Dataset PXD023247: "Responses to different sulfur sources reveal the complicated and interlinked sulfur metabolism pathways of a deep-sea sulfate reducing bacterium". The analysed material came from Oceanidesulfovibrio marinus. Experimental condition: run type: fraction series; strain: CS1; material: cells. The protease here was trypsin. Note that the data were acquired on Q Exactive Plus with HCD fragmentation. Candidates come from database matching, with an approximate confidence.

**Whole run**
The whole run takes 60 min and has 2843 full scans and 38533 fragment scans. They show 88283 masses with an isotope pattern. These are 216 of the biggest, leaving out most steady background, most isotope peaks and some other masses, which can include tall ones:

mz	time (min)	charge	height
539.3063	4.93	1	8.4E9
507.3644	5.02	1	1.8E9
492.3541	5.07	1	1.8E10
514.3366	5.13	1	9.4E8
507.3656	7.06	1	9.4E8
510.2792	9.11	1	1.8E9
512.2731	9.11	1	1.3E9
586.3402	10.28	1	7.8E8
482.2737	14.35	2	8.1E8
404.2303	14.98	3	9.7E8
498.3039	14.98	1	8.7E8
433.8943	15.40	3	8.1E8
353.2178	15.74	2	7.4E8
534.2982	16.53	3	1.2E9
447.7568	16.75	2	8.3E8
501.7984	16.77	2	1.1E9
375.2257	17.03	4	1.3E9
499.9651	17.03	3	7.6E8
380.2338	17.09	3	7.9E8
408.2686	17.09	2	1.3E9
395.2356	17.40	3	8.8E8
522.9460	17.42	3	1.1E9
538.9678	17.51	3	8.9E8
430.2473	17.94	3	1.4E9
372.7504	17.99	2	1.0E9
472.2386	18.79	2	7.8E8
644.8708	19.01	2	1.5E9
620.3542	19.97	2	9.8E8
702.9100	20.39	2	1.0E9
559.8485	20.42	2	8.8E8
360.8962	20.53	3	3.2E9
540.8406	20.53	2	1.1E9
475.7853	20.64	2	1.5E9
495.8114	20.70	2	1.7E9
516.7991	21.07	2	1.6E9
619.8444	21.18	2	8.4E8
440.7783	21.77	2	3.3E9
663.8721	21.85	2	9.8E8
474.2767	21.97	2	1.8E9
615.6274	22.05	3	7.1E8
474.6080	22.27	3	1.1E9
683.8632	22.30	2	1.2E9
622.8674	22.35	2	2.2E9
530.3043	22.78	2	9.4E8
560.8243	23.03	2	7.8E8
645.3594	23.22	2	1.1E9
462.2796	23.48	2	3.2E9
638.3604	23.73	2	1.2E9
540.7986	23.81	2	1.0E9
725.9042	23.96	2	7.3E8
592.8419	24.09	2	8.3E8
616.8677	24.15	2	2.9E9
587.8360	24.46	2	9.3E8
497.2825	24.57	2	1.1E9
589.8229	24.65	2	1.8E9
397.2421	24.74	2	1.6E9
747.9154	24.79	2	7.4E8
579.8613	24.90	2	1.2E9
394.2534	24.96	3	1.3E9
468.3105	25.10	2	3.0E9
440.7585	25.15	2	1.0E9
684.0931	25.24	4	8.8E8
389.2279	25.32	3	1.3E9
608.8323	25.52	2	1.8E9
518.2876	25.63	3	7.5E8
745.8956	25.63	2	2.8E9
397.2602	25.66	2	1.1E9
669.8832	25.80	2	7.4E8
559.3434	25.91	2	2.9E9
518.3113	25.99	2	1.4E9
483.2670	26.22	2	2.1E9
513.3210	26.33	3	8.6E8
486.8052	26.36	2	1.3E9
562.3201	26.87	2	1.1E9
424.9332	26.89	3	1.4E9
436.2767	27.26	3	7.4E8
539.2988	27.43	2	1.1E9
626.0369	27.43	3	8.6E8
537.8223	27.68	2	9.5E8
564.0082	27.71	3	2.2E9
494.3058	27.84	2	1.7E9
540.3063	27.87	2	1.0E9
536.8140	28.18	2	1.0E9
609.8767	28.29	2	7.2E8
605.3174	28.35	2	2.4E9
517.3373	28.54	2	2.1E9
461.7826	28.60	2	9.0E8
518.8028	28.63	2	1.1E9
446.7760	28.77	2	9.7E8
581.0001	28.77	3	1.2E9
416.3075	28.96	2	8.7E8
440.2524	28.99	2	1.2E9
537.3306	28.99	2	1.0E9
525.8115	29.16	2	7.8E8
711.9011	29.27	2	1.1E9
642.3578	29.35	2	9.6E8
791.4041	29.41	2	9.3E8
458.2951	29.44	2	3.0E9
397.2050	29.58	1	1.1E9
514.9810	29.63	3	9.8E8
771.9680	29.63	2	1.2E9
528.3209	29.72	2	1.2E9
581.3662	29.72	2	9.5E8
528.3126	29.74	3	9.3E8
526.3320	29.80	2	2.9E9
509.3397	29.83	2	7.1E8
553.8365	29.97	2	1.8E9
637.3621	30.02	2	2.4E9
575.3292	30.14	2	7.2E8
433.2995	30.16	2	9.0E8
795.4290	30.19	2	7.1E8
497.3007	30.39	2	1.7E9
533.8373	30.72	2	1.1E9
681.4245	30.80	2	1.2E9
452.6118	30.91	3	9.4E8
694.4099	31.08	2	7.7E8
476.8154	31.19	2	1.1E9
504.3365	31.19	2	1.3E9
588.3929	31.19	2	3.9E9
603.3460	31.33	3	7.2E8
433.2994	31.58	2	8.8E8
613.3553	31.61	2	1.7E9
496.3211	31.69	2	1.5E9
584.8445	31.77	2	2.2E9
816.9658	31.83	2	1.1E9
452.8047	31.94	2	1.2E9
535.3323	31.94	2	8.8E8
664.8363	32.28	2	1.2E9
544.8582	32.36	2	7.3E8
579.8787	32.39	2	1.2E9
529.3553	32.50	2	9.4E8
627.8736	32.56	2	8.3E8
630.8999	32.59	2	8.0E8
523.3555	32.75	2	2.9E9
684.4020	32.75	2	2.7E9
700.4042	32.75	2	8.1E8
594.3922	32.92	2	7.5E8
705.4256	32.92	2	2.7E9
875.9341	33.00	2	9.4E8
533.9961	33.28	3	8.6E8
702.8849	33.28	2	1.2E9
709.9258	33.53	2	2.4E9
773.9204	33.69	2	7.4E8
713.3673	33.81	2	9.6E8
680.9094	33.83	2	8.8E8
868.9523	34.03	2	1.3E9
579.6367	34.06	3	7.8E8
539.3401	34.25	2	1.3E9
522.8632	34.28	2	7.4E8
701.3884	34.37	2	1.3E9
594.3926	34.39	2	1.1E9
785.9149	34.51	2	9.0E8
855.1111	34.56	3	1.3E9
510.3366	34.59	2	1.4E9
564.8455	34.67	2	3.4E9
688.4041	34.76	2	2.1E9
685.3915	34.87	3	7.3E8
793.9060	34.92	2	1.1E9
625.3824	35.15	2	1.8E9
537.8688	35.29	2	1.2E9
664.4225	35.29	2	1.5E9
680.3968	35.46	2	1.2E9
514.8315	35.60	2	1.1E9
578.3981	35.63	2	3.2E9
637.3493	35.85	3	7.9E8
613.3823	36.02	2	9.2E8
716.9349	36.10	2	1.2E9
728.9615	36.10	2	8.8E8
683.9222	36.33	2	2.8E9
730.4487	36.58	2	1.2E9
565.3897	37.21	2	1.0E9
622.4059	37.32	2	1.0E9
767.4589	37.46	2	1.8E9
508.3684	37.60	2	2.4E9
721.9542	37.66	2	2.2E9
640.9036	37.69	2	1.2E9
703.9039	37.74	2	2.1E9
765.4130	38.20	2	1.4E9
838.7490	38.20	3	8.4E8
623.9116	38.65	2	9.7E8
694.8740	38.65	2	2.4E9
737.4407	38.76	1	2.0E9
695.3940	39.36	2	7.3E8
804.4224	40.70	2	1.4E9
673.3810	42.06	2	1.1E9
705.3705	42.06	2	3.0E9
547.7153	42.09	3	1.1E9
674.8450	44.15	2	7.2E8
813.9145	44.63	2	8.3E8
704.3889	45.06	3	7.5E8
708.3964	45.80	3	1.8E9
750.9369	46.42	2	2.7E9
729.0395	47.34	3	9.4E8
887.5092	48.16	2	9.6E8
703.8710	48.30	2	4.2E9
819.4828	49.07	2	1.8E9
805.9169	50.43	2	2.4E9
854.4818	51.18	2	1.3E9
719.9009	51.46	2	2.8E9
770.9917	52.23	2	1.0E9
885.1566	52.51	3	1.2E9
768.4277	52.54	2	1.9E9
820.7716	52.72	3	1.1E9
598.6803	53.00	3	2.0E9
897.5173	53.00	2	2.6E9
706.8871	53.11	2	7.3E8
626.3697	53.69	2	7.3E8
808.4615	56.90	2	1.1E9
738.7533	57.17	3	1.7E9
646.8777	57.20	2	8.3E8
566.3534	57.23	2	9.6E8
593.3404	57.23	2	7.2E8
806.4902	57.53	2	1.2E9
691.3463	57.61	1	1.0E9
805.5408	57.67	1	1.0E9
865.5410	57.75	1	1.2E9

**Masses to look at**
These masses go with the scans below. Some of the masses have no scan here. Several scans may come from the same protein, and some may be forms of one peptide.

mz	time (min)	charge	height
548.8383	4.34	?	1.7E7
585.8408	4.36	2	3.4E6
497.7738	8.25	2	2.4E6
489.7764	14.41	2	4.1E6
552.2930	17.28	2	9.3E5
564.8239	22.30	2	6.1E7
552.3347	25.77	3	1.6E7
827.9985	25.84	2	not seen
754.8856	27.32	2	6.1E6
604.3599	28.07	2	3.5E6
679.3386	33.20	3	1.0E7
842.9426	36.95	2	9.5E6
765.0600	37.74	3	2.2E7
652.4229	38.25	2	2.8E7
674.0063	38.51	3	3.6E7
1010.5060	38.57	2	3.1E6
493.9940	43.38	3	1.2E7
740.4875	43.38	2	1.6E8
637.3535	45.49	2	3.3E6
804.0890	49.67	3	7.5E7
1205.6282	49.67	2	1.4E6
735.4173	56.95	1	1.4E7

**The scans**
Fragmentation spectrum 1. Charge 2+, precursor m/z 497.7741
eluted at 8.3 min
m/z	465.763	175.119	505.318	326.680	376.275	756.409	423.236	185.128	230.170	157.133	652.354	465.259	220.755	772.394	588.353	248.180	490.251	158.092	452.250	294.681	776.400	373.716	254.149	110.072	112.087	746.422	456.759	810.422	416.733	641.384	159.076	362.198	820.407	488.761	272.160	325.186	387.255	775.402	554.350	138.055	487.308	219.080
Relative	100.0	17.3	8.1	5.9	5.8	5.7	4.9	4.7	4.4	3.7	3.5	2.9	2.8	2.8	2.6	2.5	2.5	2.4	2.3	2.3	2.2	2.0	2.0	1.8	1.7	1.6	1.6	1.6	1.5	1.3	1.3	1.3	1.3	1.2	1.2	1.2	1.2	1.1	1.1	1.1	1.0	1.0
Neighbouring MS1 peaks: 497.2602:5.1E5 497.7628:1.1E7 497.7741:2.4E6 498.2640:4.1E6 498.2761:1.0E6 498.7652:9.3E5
Proposed sequence: LASAM(ox)EK(tmt)
Match confidence: 99%
Fragment annotation:
| m/z | ion |
|---|---|
| 157.133 | a2 |
| 185.128 | b2 |
| 230.170 | whole tag |
| 254.149 | b3-H2O |
| 272.160 | b3 |
| 325.186 | b4-H2O |
| 362.198 | y4²⁺ |
| 376.275 | y1 |
| 487.308 | y2-H2O |
| 505.318 | y2 |
| 588.353 | y3-CH4SO |
| 652.354 | y3 |
| 746.422 | y5-CH4SO |
| 810.422 | y5 |

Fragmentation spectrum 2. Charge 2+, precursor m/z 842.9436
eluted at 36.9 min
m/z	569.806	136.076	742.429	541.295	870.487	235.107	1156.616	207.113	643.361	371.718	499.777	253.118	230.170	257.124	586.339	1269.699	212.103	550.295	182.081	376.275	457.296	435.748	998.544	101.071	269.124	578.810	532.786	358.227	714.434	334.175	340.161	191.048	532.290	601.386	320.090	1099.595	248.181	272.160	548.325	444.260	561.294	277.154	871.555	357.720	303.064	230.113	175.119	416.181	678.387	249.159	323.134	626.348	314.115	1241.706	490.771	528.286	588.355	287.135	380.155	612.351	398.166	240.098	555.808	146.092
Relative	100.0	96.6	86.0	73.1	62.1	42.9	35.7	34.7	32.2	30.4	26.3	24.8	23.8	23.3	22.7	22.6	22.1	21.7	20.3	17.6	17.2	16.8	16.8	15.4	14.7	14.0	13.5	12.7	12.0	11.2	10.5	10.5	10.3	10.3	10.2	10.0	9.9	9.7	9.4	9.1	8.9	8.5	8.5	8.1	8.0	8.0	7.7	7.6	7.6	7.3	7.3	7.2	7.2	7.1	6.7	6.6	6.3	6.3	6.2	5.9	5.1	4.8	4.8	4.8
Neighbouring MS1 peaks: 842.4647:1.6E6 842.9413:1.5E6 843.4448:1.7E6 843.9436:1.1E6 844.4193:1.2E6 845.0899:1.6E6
Proposed sequence: (tmt)-QVEGVQQTGLYAY
Match confidence: 99%
Fragment annotation:
| m/z | ion |
|---|---|
| 101.071 | imm Q |
| 136.076 | imm Y |
| 182.081 | y1 |
| 230.170 | whole tag |
| 235.107 | y2-H2O |
| 253.118 | y2 |
| 269.124 | internal QTG-H2O |
| 272.160 | internal TGL |
| 287.135 | internal QTG |
| 334.175 | internal GLY |
| 358.227 | b1 |
| 416.181 | y3 |
| 457.296 | b2 |
| 586.339 | b3 |
| 643.361 | b4 |
| 714.434 | a5 |
| 742.429 | b5 |
| 870.487 | b6 |
| 998.544 | b7 |
| 1099.595 | b8 |
| 1156.616 | b9 |
| 1241.706 | a10 |
| 1269.699 | b10 |

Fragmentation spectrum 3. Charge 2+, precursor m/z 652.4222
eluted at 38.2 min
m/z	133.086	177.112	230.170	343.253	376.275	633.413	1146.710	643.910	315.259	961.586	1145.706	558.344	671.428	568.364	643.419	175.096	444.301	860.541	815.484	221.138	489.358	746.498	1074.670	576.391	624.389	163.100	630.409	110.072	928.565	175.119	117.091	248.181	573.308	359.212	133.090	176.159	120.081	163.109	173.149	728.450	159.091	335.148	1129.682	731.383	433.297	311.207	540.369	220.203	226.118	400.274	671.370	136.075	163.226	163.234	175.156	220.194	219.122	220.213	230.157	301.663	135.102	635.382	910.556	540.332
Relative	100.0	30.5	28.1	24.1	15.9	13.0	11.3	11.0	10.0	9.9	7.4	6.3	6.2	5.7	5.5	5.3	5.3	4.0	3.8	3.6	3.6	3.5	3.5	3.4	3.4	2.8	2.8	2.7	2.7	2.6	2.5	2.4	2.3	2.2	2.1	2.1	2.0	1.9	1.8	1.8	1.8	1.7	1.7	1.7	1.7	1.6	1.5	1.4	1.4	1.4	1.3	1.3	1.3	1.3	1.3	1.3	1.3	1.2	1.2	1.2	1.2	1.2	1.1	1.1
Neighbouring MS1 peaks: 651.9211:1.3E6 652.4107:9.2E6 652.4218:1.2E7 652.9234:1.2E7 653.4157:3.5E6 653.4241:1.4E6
Proposed sequence: (tmt)-LTNLGSIK(tmt)
Match confidence: 99%
Fragment annotation:
| m/z | ion |
|---|---|
| 230.170 | whole tag |
| 315.259 | a1 |
| 343.253 | b1 |
| 376.275 | y1 |
| 444.301 | b2 |
| 489.358 | y2 |
| 540.332 | b3-H2O |
| 558.344 | b3 |
| 576.391 | y3 |
| 633.413 | y4 |
| 643.419 | prec-H2O²⁺ |
| 643.910 | prec-NH3²⁺ |
| 671.428 | b4 |
| 728.450 | b5 |
| 746.498 | y5 |
| 815.484 | b6 |
| 860.541 | y6 |
| 910.556 | b7-H2O |
| 928.565 | b7 |
| 961.586 | y7 |

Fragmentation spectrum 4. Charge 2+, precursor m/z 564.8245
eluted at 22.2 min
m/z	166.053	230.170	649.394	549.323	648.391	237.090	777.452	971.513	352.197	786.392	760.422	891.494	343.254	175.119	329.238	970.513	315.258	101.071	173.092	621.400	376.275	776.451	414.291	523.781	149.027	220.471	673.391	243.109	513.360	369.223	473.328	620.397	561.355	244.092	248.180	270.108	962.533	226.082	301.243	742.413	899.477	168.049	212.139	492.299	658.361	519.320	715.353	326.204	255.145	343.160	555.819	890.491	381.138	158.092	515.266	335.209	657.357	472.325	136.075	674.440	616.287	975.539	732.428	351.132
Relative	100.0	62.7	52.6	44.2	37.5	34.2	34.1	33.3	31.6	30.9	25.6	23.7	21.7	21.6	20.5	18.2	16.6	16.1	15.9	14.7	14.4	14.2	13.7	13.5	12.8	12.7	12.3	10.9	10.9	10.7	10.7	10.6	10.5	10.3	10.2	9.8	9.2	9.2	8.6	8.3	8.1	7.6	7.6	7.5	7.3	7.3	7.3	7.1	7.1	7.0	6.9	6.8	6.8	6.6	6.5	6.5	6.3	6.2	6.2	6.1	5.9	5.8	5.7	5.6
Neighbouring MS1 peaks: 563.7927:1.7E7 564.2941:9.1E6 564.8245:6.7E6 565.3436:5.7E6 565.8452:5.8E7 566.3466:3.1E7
Proposed sequence: (tmt)-IAVC(cam)SPPR
Match confidence: 99%
Fragment annotation:
| m/z | ion |
|---|---|
| 158.092 | y1-NH3 |
| 175.119 | y1 |
| 230.170 | whole tag |
| 255.145 | y2-NH3 |
| 315.258 | a1 |
| 343.254 | b1 |
| 352.197 | y3-NH3 |
| 369.223 | y3 |
| 414.291 | b2 |
| 513.360 | b3 |
| 555.819 | prec-H2O²⁺ |
| 616.287 | y5 |
| 673.391 | b4 |
| 715.353 | y6 |
| 732.428 | a5 |
| 742.413 | b5-H2O |
| 760.422 | b5 |
| 786.392 | y7 |

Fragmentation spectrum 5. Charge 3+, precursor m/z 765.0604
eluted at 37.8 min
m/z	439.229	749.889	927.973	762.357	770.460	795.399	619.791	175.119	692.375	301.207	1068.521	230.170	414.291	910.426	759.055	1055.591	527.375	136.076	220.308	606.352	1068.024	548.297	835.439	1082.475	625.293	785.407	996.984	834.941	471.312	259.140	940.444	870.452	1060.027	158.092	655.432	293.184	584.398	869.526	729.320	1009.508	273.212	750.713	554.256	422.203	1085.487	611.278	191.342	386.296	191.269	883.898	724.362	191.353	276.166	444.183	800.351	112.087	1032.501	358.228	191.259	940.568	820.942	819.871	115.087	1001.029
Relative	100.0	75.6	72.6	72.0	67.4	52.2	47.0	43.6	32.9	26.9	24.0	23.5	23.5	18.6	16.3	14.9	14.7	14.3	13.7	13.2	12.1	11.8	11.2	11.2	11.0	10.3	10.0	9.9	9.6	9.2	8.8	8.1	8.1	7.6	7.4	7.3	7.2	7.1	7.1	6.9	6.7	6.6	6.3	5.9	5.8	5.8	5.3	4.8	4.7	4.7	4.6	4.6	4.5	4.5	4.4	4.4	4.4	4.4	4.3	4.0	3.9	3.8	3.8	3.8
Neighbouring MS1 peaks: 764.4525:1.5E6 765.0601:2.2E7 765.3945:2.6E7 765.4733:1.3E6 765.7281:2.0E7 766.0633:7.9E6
Proposed sequence: (tmt)-AILQDVADRGDDAVADYTR
Match confidence: 99%
Fragment annotation:
| m/z | ion |
|---|---|
| 112.087 | imm R-NH3 |
| 136.076 | imm Y |
| 158.092 | y1-NH3 |
| 175.119 | y1 |
| 230.170 | whole tag |
| 259.140 | y2-NH3 |
| 273.212 | a1 |
| 276.166 | y2 |
| 301.207 | b1 |
| 386.296 | a2 |
| 414.291 | b2 |
| 422.203 | y3-NH3 |
| 439.229 | y3 |
| 444.183 | internal DRGD |
| 527.375 | b3 |
| 554.256 | y4 |
| 606.352 | b9²⁺ |
| 611.278 | y11-NH3²⁺ |
| 619.791 | y11²⁺ |
| 625.293 | y5 |
| 655.432 | b4 |
| 692.375 | b11²⁺ |
| 724.362 | y6 |
| 749.889 | b12²⁺ |
| 759.055 | prec-H2O³⁺ |
| 762.357 | y14²⁺ |
| 770.460 | b5 |
| 785.407 | b13²⁺ |
| 795.399 | y7 |
| 819.871 | y15²⁺ |
| 834.941 | b14²⁺ |
| 835.439 | b14²⁺ iso1 |
| 869.526 | b6 |
| 870.452 | b15²⁺ |
| 883.898 | y16²⁺ |
| 910.426 | y8 |
| 927.973 | b16²⁺ |
| 940.444 | y17²⁺ |
| 940.568 | b7 |
| 996.984 | y18²⁺ |
| 1009.508 | b17²⁺ |
| 1055.591 | b8 |
| 1060.027 | b18²⁺ |
| 1082.475 | y10 |

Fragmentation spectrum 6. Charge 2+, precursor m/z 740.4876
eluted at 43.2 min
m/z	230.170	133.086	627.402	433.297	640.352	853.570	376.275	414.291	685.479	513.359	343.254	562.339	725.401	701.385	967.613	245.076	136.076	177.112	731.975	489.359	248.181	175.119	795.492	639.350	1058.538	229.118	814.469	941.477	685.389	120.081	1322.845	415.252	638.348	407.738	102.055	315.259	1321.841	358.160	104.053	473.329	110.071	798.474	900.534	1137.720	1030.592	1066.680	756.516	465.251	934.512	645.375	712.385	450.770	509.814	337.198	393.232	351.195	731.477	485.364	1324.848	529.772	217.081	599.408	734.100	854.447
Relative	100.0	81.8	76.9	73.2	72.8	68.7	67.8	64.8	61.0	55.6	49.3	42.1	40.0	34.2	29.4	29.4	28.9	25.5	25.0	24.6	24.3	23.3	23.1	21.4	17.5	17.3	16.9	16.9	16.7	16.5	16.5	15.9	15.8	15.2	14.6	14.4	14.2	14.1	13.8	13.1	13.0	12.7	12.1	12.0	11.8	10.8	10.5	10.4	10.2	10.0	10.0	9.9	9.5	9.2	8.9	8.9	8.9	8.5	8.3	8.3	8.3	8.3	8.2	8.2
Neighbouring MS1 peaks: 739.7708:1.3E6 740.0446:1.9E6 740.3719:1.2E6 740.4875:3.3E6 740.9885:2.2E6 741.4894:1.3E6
Proposed sequence: (tmt)-LAVNPAPVLK(tmt)
Match confidence: 99%
Fragment annotation:
| m/z | ion |
|---|---|
| 230.170 | whole tag |
| 315.259 | a1 |
| 343.254 | b1 |
| 376.275 | y1 |
| 414.291 | b2 |
| 485.364 | a3 |
| 489.359 | y2 |
| 513.359 | b3 |
| 599.408 | a4 |
| 627.402 | b4 |
| 685.479 | y4 |
| 731.477 | prec-H2O²⁺ |
| 731.975 | prec-NH3²⁺ |
| 756.516 | y5 |
| 795.492 | b6 |
| 853.570 | y6 |
| 967.613 | y7 |
| 1066.680 | y8 |
| 1137.720 | y9 |

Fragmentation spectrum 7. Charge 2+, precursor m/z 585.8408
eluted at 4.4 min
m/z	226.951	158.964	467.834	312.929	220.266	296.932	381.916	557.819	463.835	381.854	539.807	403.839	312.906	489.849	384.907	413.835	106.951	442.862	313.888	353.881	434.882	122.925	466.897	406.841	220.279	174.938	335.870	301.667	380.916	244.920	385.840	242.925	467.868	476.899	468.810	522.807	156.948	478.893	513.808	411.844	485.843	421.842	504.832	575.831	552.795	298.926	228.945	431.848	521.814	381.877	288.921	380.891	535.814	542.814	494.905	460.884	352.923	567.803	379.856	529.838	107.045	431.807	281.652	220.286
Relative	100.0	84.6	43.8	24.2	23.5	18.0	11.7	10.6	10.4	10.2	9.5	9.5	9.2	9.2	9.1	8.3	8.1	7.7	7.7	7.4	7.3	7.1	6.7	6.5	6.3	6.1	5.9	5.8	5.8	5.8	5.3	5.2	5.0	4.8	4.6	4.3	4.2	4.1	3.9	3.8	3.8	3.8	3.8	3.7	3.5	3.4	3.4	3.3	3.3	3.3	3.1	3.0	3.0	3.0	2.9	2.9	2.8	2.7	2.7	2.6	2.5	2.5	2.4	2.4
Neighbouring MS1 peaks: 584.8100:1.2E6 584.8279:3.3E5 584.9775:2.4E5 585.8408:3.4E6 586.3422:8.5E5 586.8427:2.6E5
Proposed sequence: no confident match

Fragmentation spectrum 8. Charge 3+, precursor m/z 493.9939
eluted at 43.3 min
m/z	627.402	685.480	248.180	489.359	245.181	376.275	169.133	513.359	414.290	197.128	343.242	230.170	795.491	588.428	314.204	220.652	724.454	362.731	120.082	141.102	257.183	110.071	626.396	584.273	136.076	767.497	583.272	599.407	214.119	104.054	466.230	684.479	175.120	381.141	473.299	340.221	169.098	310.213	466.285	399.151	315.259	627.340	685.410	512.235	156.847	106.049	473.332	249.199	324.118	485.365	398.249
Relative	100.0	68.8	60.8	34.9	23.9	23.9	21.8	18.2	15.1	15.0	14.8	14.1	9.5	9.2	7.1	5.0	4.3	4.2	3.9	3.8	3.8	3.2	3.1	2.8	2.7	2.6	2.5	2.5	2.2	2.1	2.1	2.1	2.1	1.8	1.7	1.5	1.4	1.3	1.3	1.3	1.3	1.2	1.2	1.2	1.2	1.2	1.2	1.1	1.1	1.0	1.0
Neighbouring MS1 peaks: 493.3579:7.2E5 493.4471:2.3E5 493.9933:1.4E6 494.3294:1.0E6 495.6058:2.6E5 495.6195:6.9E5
Same neutral mass as scan 6, at another charge and at about the same time. The peaks in common include scan 6's b2, b3, b4, b6, y1, y2 and y4.
Proposed sequence: (tmt)-LAVNPAPVLK(tmt)
Match confidence: 99%
Fragment annotation:
| m/z | ion |
|---|---|
| 141.102 | internal PA-CO |
| 169.098 | internal PA |
| 169.133 | internal PV-CO |
| 197.128 | internal PV |
| 214.119 | internal VN |
| 230.170 | whole tag |
| 245.181 | y2²⁺ |
| 310.213 | internal PVL |
| 315.259 | a1 |
| 343.242 | y4²⁺ |
| 376.275 | y1 |
| 414.290 | b2 |
| 485.365 | a3 |
| 489.359 | y2 |
| 513.359 | b3 |
| 588.428 | y3 |
| 599.407 | a4 |
| 627.402 | b4 |
| 685.480 | y4 |
| 724.454 | b5 |
| 767.497 | a6 |
| 795.491 | b6 |

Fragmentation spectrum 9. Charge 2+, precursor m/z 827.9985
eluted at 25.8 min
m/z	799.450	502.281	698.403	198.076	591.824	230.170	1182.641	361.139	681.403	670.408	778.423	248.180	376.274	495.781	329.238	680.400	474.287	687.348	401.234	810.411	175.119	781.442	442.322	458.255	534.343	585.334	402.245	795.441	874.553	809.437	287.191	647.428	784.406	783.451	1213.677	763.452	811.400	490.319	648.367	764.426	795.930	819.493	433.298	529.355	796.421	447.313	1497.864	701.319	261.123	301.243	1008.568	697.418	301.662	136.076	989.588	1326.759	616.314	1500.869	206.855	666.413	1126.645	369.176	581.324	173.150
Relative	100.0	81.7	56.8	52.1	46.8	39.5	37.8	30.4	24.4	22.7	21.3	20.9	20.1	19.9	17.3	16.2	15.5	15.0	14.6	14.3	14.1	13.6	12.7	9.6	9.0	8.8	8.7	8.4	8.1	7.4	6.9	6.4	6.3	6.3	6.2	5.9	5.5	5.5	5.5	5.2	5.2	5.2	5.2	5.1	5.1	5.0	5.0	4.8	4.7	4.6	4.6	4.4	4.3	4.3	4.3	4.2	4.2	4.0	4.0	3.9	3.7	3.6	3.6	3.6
Proposed sequence: (tmt)-VISHDQVLSAK(tmt)
Match confidence: 99%
Fragment annotation:
| m/z | ion |
|---|---|
| 230.170 | whole tag |
| 301.243 | a1 |
| 329.238 | b1 |
| 376.274 | y1 |
| 442.322 | b2 |
| 447.313 | y2 |
| 495.781 | b7-H2O²⁺ |
| 529.355 | b3 |
| 534.343 | y3 |
| 647.428 | y4 |
| 666.413 | b4 |
| 781.442 | b5 |
| 819.493 | prec-NH3²⁺ |
| 874.553 | y6 |
| 989.588 | y7 |
| 1008.568 | b7 |
| 1126.645 | y8 |
| 1213.677 | y9 |
| 1326.759 | y10 |

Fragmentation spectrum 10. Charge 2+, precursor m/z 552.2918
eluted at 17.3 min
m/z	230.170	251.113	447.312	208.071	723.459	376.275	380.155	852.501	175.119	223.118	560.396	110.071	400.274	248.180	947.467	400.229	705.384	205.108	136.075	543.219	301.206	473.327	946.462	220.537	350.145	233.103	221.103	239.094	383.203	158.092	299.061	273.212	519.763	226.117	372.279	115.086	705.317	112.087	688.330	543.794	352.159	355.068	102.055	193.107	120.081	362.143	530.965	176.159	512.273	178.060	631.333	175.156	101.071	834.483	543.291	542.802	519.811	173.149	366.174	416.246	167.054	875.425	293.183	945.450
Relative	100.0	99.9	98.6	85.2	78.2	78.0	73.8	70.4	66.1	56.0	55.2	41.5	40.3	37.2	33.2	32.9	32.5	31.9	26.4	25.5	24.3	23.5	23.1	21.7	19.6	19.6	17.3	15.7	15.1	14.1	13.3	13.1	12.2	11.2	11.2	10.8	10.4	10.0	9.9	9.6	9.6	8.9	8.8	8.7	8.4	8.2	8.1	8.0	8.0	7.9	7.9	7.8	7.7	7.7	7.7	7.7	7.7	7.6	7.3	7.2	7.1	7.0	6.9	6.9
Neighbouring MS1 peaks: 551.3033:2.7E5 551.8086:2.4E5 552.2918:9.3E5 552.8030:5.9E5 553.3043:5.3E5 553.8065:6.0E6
Proposed sequence: (tmt)-WGTGPGGSR
Match confidence: 35%
Lower-ranked matches: something unlisted - 65%
Fragment annotation:
| m/z | ion |
|---|---|
| 112.087 | imm R-NH3 |
| 158.092 | y1-NH3 |
| 175.119 | y1 |
| 230.170 | whole tag |
| 416.246 | b1 |
| 543.291 | prec-H2O²⁺ |
| 543.794 | prec-H2O²⁺ iso1 |
| 631.333 | b4 |
| 688.330 | y8 |

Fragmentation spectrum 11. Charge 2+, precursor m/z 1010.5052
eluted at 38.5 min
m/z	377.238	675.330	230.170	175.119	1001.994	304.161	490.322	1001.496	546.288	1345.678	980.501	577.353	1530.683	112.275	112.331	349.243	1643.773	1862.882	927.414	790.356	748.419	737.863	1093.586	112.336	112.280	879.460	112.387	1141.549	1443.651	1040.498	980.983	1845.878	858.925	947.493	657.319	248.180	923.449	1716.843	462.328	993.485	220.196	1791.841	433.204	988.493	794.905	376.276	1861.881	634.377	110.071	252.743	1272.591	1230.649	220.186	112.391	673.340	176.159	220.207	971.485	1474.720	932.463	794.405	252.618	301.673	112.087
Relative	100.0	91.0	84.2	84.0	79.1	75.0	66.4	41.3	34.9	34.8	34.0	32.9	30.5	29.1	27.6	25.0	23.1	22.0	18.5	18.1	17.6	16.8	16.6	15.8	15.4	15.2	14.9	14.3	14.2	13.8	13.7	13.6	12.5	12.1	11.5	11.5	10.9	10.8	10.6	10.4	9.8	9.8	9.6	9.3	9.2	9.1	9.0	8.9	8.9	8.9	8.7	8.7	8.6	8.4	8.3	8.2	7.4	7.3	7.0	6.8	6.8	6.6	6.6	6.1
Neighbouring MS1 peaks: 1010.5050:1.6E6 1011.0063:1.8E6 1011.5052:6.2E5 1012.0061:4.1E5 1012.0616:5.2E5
Proposed sequence: (tmt)-FLSGNMTLHDELEER
Match confidence: 99%
Fragment annotation:
| m/z | ion |
|---|---|
| 110.071 | imm H |
| 112.087 | imm R-NH3 |
| 175.119 | y1 |
| 230.170 | whole tag |
| 304.161 | y2 |
| 349.243 | a1 |
| 377.238 | b1 |
| 433.204 | y3 |
| 462.328 | a2 |
| 490.322 | b2 |
| 546.288 | y4 |
| 577.353 | b3 |
| 634.377 | b4 |
| 657.319 | y5-H2O |
| 673.340 | b10²⁺ |
| 675.330 | y5 |
| 737.863 | b11²⁺ |
| 748.419 | b5 |
| 790.356 | y6 |
| 794.405 | b12²⁺ |
| 794.905 | b12²⁺ iso1 |
| 858.925 | b13²⁺ |
| 879.460 | b6 |
| 923.449 | b14²⁺ |
| 927.414 | y7 |
| 980.501 | b7 |
| 1001.496 | prec-H2O²⁺ |
| 1001.994 | prec-NH3²⁺ |
| 1040.498 | y8 |
| 1093.586 | b8 |
| 1141.549 | y9 |
| 1230.649 | b9 |
| 1272.591 | y10 |
| 1345.678 | b10 |
| 1443.651 | y12 |
| 1474.720 | b11 |
| 1530.683 | y13 |
| 1643.773 | y14 |
| 1716.843 | b13 |
| 1845.878 | b14 |

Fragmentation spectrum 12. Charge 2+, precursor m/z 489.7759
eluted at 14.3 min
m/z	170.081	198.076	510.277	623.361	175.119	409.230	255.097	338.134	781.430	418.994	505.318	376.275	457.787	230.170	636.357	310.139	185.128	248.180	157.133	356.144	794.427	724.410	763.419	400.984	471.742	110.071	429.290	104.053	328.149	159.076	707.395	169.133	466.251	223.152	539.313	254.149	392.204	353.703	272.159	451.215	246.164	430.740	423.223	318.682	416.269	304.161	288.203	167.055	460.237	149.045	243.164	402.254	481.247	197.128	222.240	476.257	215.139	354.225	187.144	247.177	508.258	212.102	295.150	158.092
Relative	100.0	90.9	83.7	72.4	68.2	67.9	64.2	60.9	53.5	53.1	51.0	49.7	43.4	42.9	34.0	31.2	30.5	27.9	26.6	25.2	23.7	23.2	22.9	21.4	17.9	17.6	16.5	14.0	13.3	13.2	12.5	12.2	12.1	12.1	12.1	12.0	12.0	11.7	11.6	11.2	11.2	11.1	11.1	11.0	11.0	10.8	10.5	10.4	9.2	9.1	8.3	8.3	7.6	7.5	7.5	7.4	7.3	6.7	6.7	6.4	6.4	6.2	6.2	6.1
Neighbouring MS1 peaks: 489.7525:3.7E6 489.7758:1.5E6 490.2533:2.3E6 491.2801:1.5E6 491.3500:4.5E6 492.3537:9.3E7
Against scan 1, this peptide measures about 16.00 Da lighter. The peaks in common include that scan's b2, b3, y1 and y2. Moved by the same mass: that scan's y3 to 636.357, y5 to 794.427.
Proposed sequence: LASAMEK(tmt)
Match confidence: 90%
Fragment annotation:
| m/z | ion |
|---|---|
| 104.053 | imm M |
| 157.133 | a2 |
| 185.128 | b2 |
| 230.170 | whole tag |
| 254.149 | b3-H2O |
| 272.159 | b3 |
| 376.275 | y1 |
| 505.318 | y2 |
| 636.357 | y3 |
| 707.395 | y4 |
| 794.427 | y5 |

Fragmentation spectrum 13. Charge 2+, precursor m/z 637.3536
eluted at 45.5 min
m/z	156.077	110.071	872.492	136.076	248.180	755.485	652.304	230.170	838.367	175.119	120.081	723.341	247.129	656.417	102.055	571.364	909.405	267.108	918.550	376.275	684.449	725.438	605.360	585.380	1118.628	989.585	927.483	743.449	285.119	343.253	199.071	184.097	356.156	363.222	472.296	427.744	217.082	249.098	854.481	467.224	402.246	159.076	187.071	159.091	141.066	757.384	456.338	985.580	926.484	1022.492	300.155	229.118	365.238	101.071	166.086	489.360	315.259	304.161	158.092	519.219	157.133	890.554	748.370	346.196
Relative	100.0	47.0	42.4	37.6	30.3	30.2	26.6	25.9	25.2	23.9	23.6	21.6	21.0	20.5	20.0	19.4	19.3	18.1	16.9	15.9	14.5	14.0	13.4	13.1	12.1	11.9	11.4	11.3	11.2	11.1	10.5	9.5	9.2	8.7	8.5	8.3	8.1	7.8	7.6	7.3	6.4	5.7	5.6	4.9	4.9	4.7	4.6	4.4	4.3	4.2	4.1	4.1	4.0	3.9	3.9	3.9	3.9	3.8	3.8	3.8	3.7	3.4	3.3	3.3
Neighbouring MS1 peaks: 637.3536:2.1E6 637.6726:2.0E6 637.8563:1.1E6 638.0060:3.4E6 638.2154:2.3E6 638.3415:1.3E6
Proposed sequence: (tmt)-LLDLAYAEH
Match confidence: 99%
Fragment annotation:
| m/z | ion |
|---|---|
| 102.055 | imm E |
| 110.071 | imm H |
| 136.076 | imm Y |
| 156.077 | y1 |
| 230.170 | whole tag |
| 267.108 | y2-H2O |
| 285.119 | y2 |
| 300.155 | internal DLA |
| 315.259 | a1 |
| 343.253 | b1 |
| 356.156 | y3 |
| 456.338 | b2 |
| 519.219 | y4 |
| 571.364 | b3 |
| 684.449 | b4 |
| 755.485 | b5 |
| 890.554 | a6 |
| 918.550 | b6 |
| 989.585 | b7 |
| 1118.628 | b8 |

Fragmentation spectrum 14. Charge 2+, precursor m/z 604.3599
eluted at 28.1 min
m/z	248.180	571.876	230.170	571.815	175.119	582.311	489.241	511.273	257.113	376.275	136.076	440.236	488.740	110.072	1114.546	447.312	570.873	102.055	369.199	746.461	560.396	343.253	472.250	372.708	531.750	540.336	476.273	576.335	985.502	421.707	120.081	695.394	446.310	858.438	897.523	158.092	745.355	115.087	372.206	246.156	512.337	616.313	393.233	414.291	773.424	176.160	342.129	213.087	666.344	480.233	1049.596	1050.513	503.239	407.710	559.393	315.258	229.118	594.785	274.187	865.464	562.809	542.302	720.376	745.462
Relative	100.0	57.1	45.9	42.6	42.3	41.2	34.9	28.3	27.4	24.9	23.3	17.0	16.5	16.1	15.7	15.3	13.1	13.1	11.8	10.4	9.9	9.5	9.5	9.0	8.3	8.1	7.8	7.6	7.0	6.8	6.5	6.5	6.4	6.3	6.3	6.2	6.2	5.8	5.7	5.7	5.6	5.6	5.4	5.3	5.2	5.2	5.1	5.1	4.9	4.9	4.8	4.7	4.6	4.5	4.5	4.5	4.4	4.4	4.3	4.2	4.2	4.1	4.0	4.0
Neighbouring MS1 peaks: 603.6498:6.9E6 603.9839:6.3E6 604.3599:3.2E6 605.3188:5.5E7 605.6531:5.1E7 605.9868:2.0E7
Proposed sequence: (tmt)-LASAMEK(tmt)
Match confidence: 75%
Lower-ranked matches: (tmt)-IAGDM(ox)VK(tmt) - 5%; something unlisted - 20%
More than one sequence is compatible with the scan.
Fragment annotation (best match):
| m/z | ion |
|---|---|
| 102.055 | imm E |
| 230.170 | whole tag |
| 315.258 | a1 |
| 343.253 | b1 |
| 376.275 | y1 |
| 414.291 | b2 |
| 865.464 | y6 |

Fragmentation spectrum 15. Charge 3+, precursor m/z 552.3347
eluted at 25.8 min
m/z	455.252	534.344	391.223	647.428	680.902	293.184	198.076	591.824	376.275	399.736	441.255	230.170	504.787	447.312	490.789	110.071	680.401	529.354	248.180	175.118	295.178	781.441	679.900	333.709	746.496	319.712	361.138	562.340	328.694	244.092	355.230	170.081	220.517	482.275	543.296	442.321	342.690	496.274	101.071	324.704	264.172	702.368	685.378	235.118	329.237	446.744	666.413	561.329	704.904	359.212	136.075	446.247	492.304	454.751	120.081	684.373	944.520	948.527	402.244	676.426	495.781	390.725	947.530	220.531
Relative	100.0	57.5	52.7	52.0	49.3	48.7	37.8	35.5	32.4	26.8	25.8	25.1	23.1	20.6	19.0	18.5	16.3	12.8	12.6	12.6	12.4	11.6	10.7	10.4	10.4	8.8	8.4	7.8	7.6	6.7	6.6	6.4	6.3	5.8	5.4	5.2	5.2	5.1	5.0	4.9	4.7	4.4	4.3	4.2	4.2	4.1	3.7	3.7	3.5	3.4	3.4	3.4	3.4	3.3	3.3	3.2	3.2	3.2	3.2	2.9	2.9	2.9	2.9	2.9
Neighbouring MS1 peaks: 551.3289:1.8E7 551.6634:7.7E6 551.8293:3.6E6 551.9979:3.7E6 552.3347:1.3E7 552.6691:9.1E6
The same neutral mass as scan 9, in a different charge state and at about the same time. The peaks in common include that scan's b2, b3, b4, b5, y1, y2, y3 and y4.
Proposed sequence: (tmt)-VISHDQVLSAK(tmt)
Match confidence: 99%
Fragment annotation:
| m/z | ion |
|---|---|
| 101.071 | imm Q |
| 110.071 | imm H |
| 230.170 | whole tag |
| 244.092 | internal DQ |
| 324.704 | b4-H2O²⁺ |
| 329.237 | b1 |
| 333.709 | b4²⁺ |
| 376.275 | y1 |
| 391.223 | b5²⁺ |
| 442.321 | b2 |
| 446.247 | b6-H2O²⁺ |
| 447.312 | y2 |
| 455.252 | b6²⁺ |
| 495.781 | b7-H2O²⁺ |
| 496.274 | b7-NH3²⁺ |
| 504.787 | b7²⁺ |
| 529.354 | b3 |
| 534.344 | y3 |
| 561.329 | b8²⁺ |
| 647.428 | y4 |
| 666.413 | b4 |
| 746.496 | y5 |
| 781.441 | b5 |

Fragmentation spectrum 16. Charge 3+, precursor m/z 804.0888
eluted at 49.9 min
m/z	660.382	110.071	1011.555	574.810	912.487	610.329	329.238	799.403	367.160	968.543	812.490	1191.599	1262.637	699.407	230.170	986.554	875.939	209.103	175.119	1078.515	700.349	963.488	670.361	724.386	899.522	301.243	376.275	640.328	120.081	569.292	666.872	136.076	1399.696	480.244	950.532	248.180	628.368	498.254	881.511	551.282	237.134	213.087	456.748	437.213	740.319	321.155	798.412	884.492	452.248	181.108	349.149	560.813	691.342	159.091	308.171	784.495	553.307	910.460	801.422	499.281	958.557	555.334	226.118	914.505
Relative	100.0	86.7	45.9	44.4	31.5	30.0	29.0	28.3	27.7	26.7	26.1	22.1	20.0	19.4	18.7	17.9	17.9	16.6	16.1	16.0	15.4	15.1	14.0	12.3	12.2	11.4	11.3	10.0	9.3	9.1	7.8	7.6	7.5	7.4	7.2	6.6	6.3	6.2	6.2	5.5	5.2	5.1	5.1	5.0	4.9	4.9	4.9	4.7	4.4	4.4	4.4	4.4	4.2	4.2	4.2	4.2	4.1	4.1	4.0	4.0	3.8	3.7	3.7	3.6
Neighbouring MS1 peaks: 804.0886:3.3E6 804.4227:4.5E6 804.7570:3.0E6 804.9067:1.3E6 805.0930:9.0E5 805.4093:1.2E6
Proposed sequence: (tmt)-VPEDEIVHALDSTDPQFIR
Match confidence: 99%
Fragment annotation:
| m/z | ion |
|---|---|
| 110.071 | imm H |
| 120.081 | imm F |
| 175.119 | y1 |
| 181.108 | internal HA-CO |
| 209.103 | internal HA |
| 213.087 | internal DP |
| 226.118 | internal PQ |
| 230.170 | whole tag |
| 237.134 | internal VH |
| 301.243 | a1 |
| 308.171 | internal VHA |
| 329.238 | b1 |
| 437.213 | internal HALD |
| 555.334 | b3 |
| 574.810 | b8²⁺ |
| 610.329 | b9²⁺ |
| 660.382 | y5 |
| 666.872 | b10²⁺ |
| 670.361 | b4 |
| 691.342 | y12-H2O²⁺ |
| 700.349 | y12²⁺ |
| 724.386 | b11²⁺ |
| 798.412 | prec-NH3³⁺ |
| 799.403 | b5 |
| 875.939 | b14²⁺ |
| 884.492 | a6 |
| 912.487 | b6 |
| 963.488 | y8 |
| 1011.555 | b7 |
| 1078.515 | y9 |
| 1191.599 | y10 |
| 1262.637 | y11 |
| 1399.696 | y12 |

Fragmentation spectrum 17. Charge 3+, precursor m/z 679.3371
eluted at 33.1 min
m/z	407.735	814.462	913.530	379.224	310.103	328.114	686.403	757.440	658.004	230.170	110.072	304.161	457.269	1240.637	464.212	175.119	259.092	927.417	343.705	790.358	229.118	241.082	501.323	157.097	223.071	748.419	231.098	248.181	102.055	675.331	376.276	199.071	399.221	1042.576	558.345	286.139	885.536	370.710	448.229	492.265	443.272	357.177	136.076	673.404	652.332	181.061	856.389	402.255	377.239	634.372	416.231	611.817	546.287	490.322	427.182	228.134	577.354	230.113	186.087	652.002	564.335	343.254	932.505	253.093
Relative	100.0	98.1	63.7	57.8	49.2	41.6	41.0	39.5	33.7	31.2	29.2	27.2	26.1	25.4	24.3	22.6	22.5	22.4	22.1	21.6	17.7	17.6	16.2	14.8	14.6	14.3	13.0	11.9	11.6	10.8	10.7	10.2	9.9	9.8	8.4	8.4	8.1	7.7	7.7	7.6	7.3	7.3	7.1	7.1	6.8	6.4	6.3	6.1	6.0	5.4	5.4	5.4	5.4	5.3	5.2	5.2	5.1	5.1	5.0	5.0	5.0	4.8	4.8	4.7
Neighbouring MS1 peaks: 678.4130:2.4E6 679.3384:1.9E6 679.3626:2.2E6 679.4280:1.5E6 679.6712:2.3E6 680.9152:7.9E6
Relative to scan 11, this peptide measures about 15.99 Da heavier. Shared peaks include scan 11's b4, b5, y1, y2, y4, y5, y6 and y7.
Proposed sequence: (tmt)-FLSGNM(ox)TLHDELEER
Match confidence: 99%
Fragment annotation:
| m/z | ion |
|---|---|
| 102.055 | imm E |
| 110.072 | imm H |
| 175.119 | y1 |
| 230.170 | whole tag |
| 304.161 | y2 |
| 377.239 | b1 |
| 464.212 | y7²⁺ |
| 490.322 | b2 |
| 546.287 | y4 |
| 577.354 | b3 |
| 634.372 | b4 |
| 658.004 | prec-CH4SO³⁺ |
| 675.331 | y5 |
| 748.419 | b5 |
| 790.358 | y6 |
| 927.417 | y7 |
| 932.505 | b7-CH4SO |

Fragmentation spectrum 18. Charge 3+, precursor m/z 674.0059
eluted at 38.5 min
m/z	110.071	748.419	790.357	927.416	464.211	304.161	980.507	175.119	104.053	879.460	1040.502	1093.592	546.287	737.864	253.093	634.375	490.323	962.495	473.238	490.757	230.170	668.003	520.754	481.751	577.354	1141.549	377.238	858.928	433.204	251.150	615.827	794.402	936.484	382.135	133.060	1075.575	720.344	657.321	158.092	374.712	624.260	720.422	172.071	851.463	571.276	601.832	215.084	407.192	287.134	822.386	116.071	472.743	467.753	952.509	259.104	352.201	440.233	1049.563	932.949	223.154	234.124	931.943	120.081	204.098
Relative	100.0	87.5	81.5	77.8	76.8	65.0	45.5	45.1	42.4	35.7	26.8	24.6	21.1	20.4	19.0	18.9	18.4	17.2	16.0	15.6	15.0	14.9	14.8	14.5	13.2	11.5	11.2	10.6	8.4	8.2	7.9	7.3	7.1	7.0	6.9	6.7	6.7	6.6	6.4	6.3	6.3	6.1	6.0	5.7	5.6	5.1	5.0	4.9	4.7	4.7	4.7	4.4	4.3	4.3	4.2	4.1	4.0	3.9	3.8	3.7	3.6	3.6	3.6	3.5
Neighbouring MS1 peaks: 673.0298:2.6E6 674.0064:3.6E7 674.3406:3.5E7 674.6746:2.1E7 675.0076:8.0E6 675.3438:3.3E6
Same neutral mass as scan 11, at another charge and at about the same time. Recurring here: that scan's y1, y2, y3, y4, y6, y7, y8 and y9.
Proposed sequence: (tmt)-FLSGNMTLHDELEER
Match confidence: 99%
Fragment annotation:
| m/z | ion |
|---|---|
| 104.053 | imm M |
| 110.071 | imm H |
| 120.081 | imm F |
| 158.092 | y1-NH3 |
| 172.071 | internal GN |
| 175.119 | y1 |
| 223.154 | internal LH-CO |
| 230.170 | whole tag |
| 251.150 | internal LH |
| 253.093 | internal HD |
| 259.104 | internal SGN |
| 287.134 | y2-NH3 |
| 304.161 | y2 |
| 352.201 | internal TLH |
| 377.238 | b1 |
| 382.135 | internal HDE |
| 433.204 | y3 |
| 464.211 | y7²⁺ |
| 490.323 | b2 |
| 520.754 | y8²⁺ |
| 546.287 | y4 |
| 571.276 | y9²⁺ |
| 577.354 | b3 |
| 615.827 | b9²⁺ |
| 634.375 | b4 |
| 657.321 | y5-H2O |
| 668.003 | prec-H2O³⁺ |
| 720.422 | a5 |
| 737.864 | b11²⁺ |
| 748.419 | b5 |
| 790.357 | y6 |
| 794.402 | b12²⁺ |
| 822.386 | y14²⁺ |
| 851.463 | a6 |
| 858.928 | b13²⁺ |
| 879.460 | b6 |
| 927.416 | y7 |
| 952.509 | a7 |
| 962.495 | b7-H2O |
| 980.507 | b7 |
| 1040.502 | y8 |
| 1075.575 | b8-H2O |
| 1093.592 | b8 |
| 1141.549 | y9 |

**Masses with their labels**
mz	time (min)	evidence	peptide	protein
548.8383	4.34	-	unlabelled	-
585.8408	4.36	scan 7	unlabelled	-
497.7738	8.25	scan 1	LASAM(ox)EK(tmt)	Pyridoxal phosphate-dependent aminotransferase family protein (A0A6P1ZG08)
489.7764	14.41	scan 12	LASAMEK(tmt)	Pyridoxal phosphate-dependent aminotransferase family protein (A0A6P1ZG08)
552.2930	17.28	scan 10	(tmt)-WGTGPGGSR (only a guess)	Pyridoxal phosphate-dependent aminotransferase family protein (A0A6P1ZG08), if the peptide is right
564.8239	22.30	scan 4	(tmt)-IAVC(cam)SPPR	hisD
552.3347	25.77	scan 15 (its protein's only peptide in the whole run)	(tmt)-VISHDQVLSAK(tmt)	HDOD domain-containing protein (A0A6P1ZIU6) (rests on one peptide)
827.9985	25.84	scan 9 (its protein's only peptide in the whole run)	(tmt)-VISHDQVLSAK(tmt)	HDOD domain-containing protein (A0A6P1ZIU6) (rests on one peptide)
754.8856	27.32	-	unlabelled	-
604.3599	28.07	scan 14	(tmt)-LASAMEK(tmt) (uncertain)	Pyridoxal phosphate-dependent aminotransferase family protein (A0A6P1ZG08), if the peptide is right
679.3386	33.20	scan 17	(tmt)-FLSGNM(ox)TLHDELEER	Pyridoxal phosphate-dependent aminotransferase family protein (A0A6P1ZG08)
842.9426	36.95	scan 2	(tmt)-QVEGVQQTGLYAY	Pyridoxal phosphate-dependent aminotransferase family protein (A0A6P1ZG08)
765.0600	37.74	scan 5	(tmt)-AILQDVADRGDDAVADYTR	hisD
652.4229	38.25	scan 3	(tmt)-LTNLGSIK(tmt)	Pyridoxal phosphate-dependent aminotransferase family protein (A0A6P1ZG08)
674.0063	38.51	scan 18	(tmt)-FLSGNMTLHDELEER	Pyridoxal phosphate-dependent aminotransferase family protein (A0A6P1ZG08)
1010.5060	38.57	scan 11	(tmt)-FLSGNMTLHDELEER	Pyridoxal phosphate-dependent aminotransferase family protein (A0A6P1ZG08)
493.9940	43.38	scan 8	(tmt)-LAVNPAPVLK(tmt)	Heterodisulfide reductase subunit B (A0ABX6NER2)
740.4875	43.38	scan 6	(tmt)-LAVNPAPVLK(tmt)	Heterodisulfide reductase subunit B (A0ABX6NER2)
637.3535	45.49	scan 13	(tmt)-LLDLAYAEH	Heterodisulfide reductase subunit B (A0ABX6NER2)
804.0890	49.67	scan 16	(tmt)-VPEDEIVHALDSTDPQFIR	hisD
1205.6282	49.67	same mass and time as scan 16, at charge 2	(tmt)-VPEDEIVHALDSTDPQFIR	hisD
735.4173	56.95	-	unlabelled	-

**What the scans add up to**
- Scans 1, 2, 3, 11, 12, 17 and 18: 4 peptides of Pyridoxal phosphate-dependent aminotransferase family protein (DQK91_13205, A0A6P1ZG08). These scans cover residues 13-25, 81-95, 113-120 and 165-171 of its 423 residues. Scans 10 and 14 may belong here too.
- Scans 4, 5 and 16: 3 peptides of Histidinol dehydrogenase (hisD, A0ABX6NEK1). These scans cover residues 37-55, 69-87 and 164-171 of its 439 residues.
- Scans 6, 8 and 13: 2 peptides of Heterodisulfide reductase subunit B (E8L03_07130, A0ABX6NER2). These scans cover residues 214-222 and 279-288 of its 298 residues.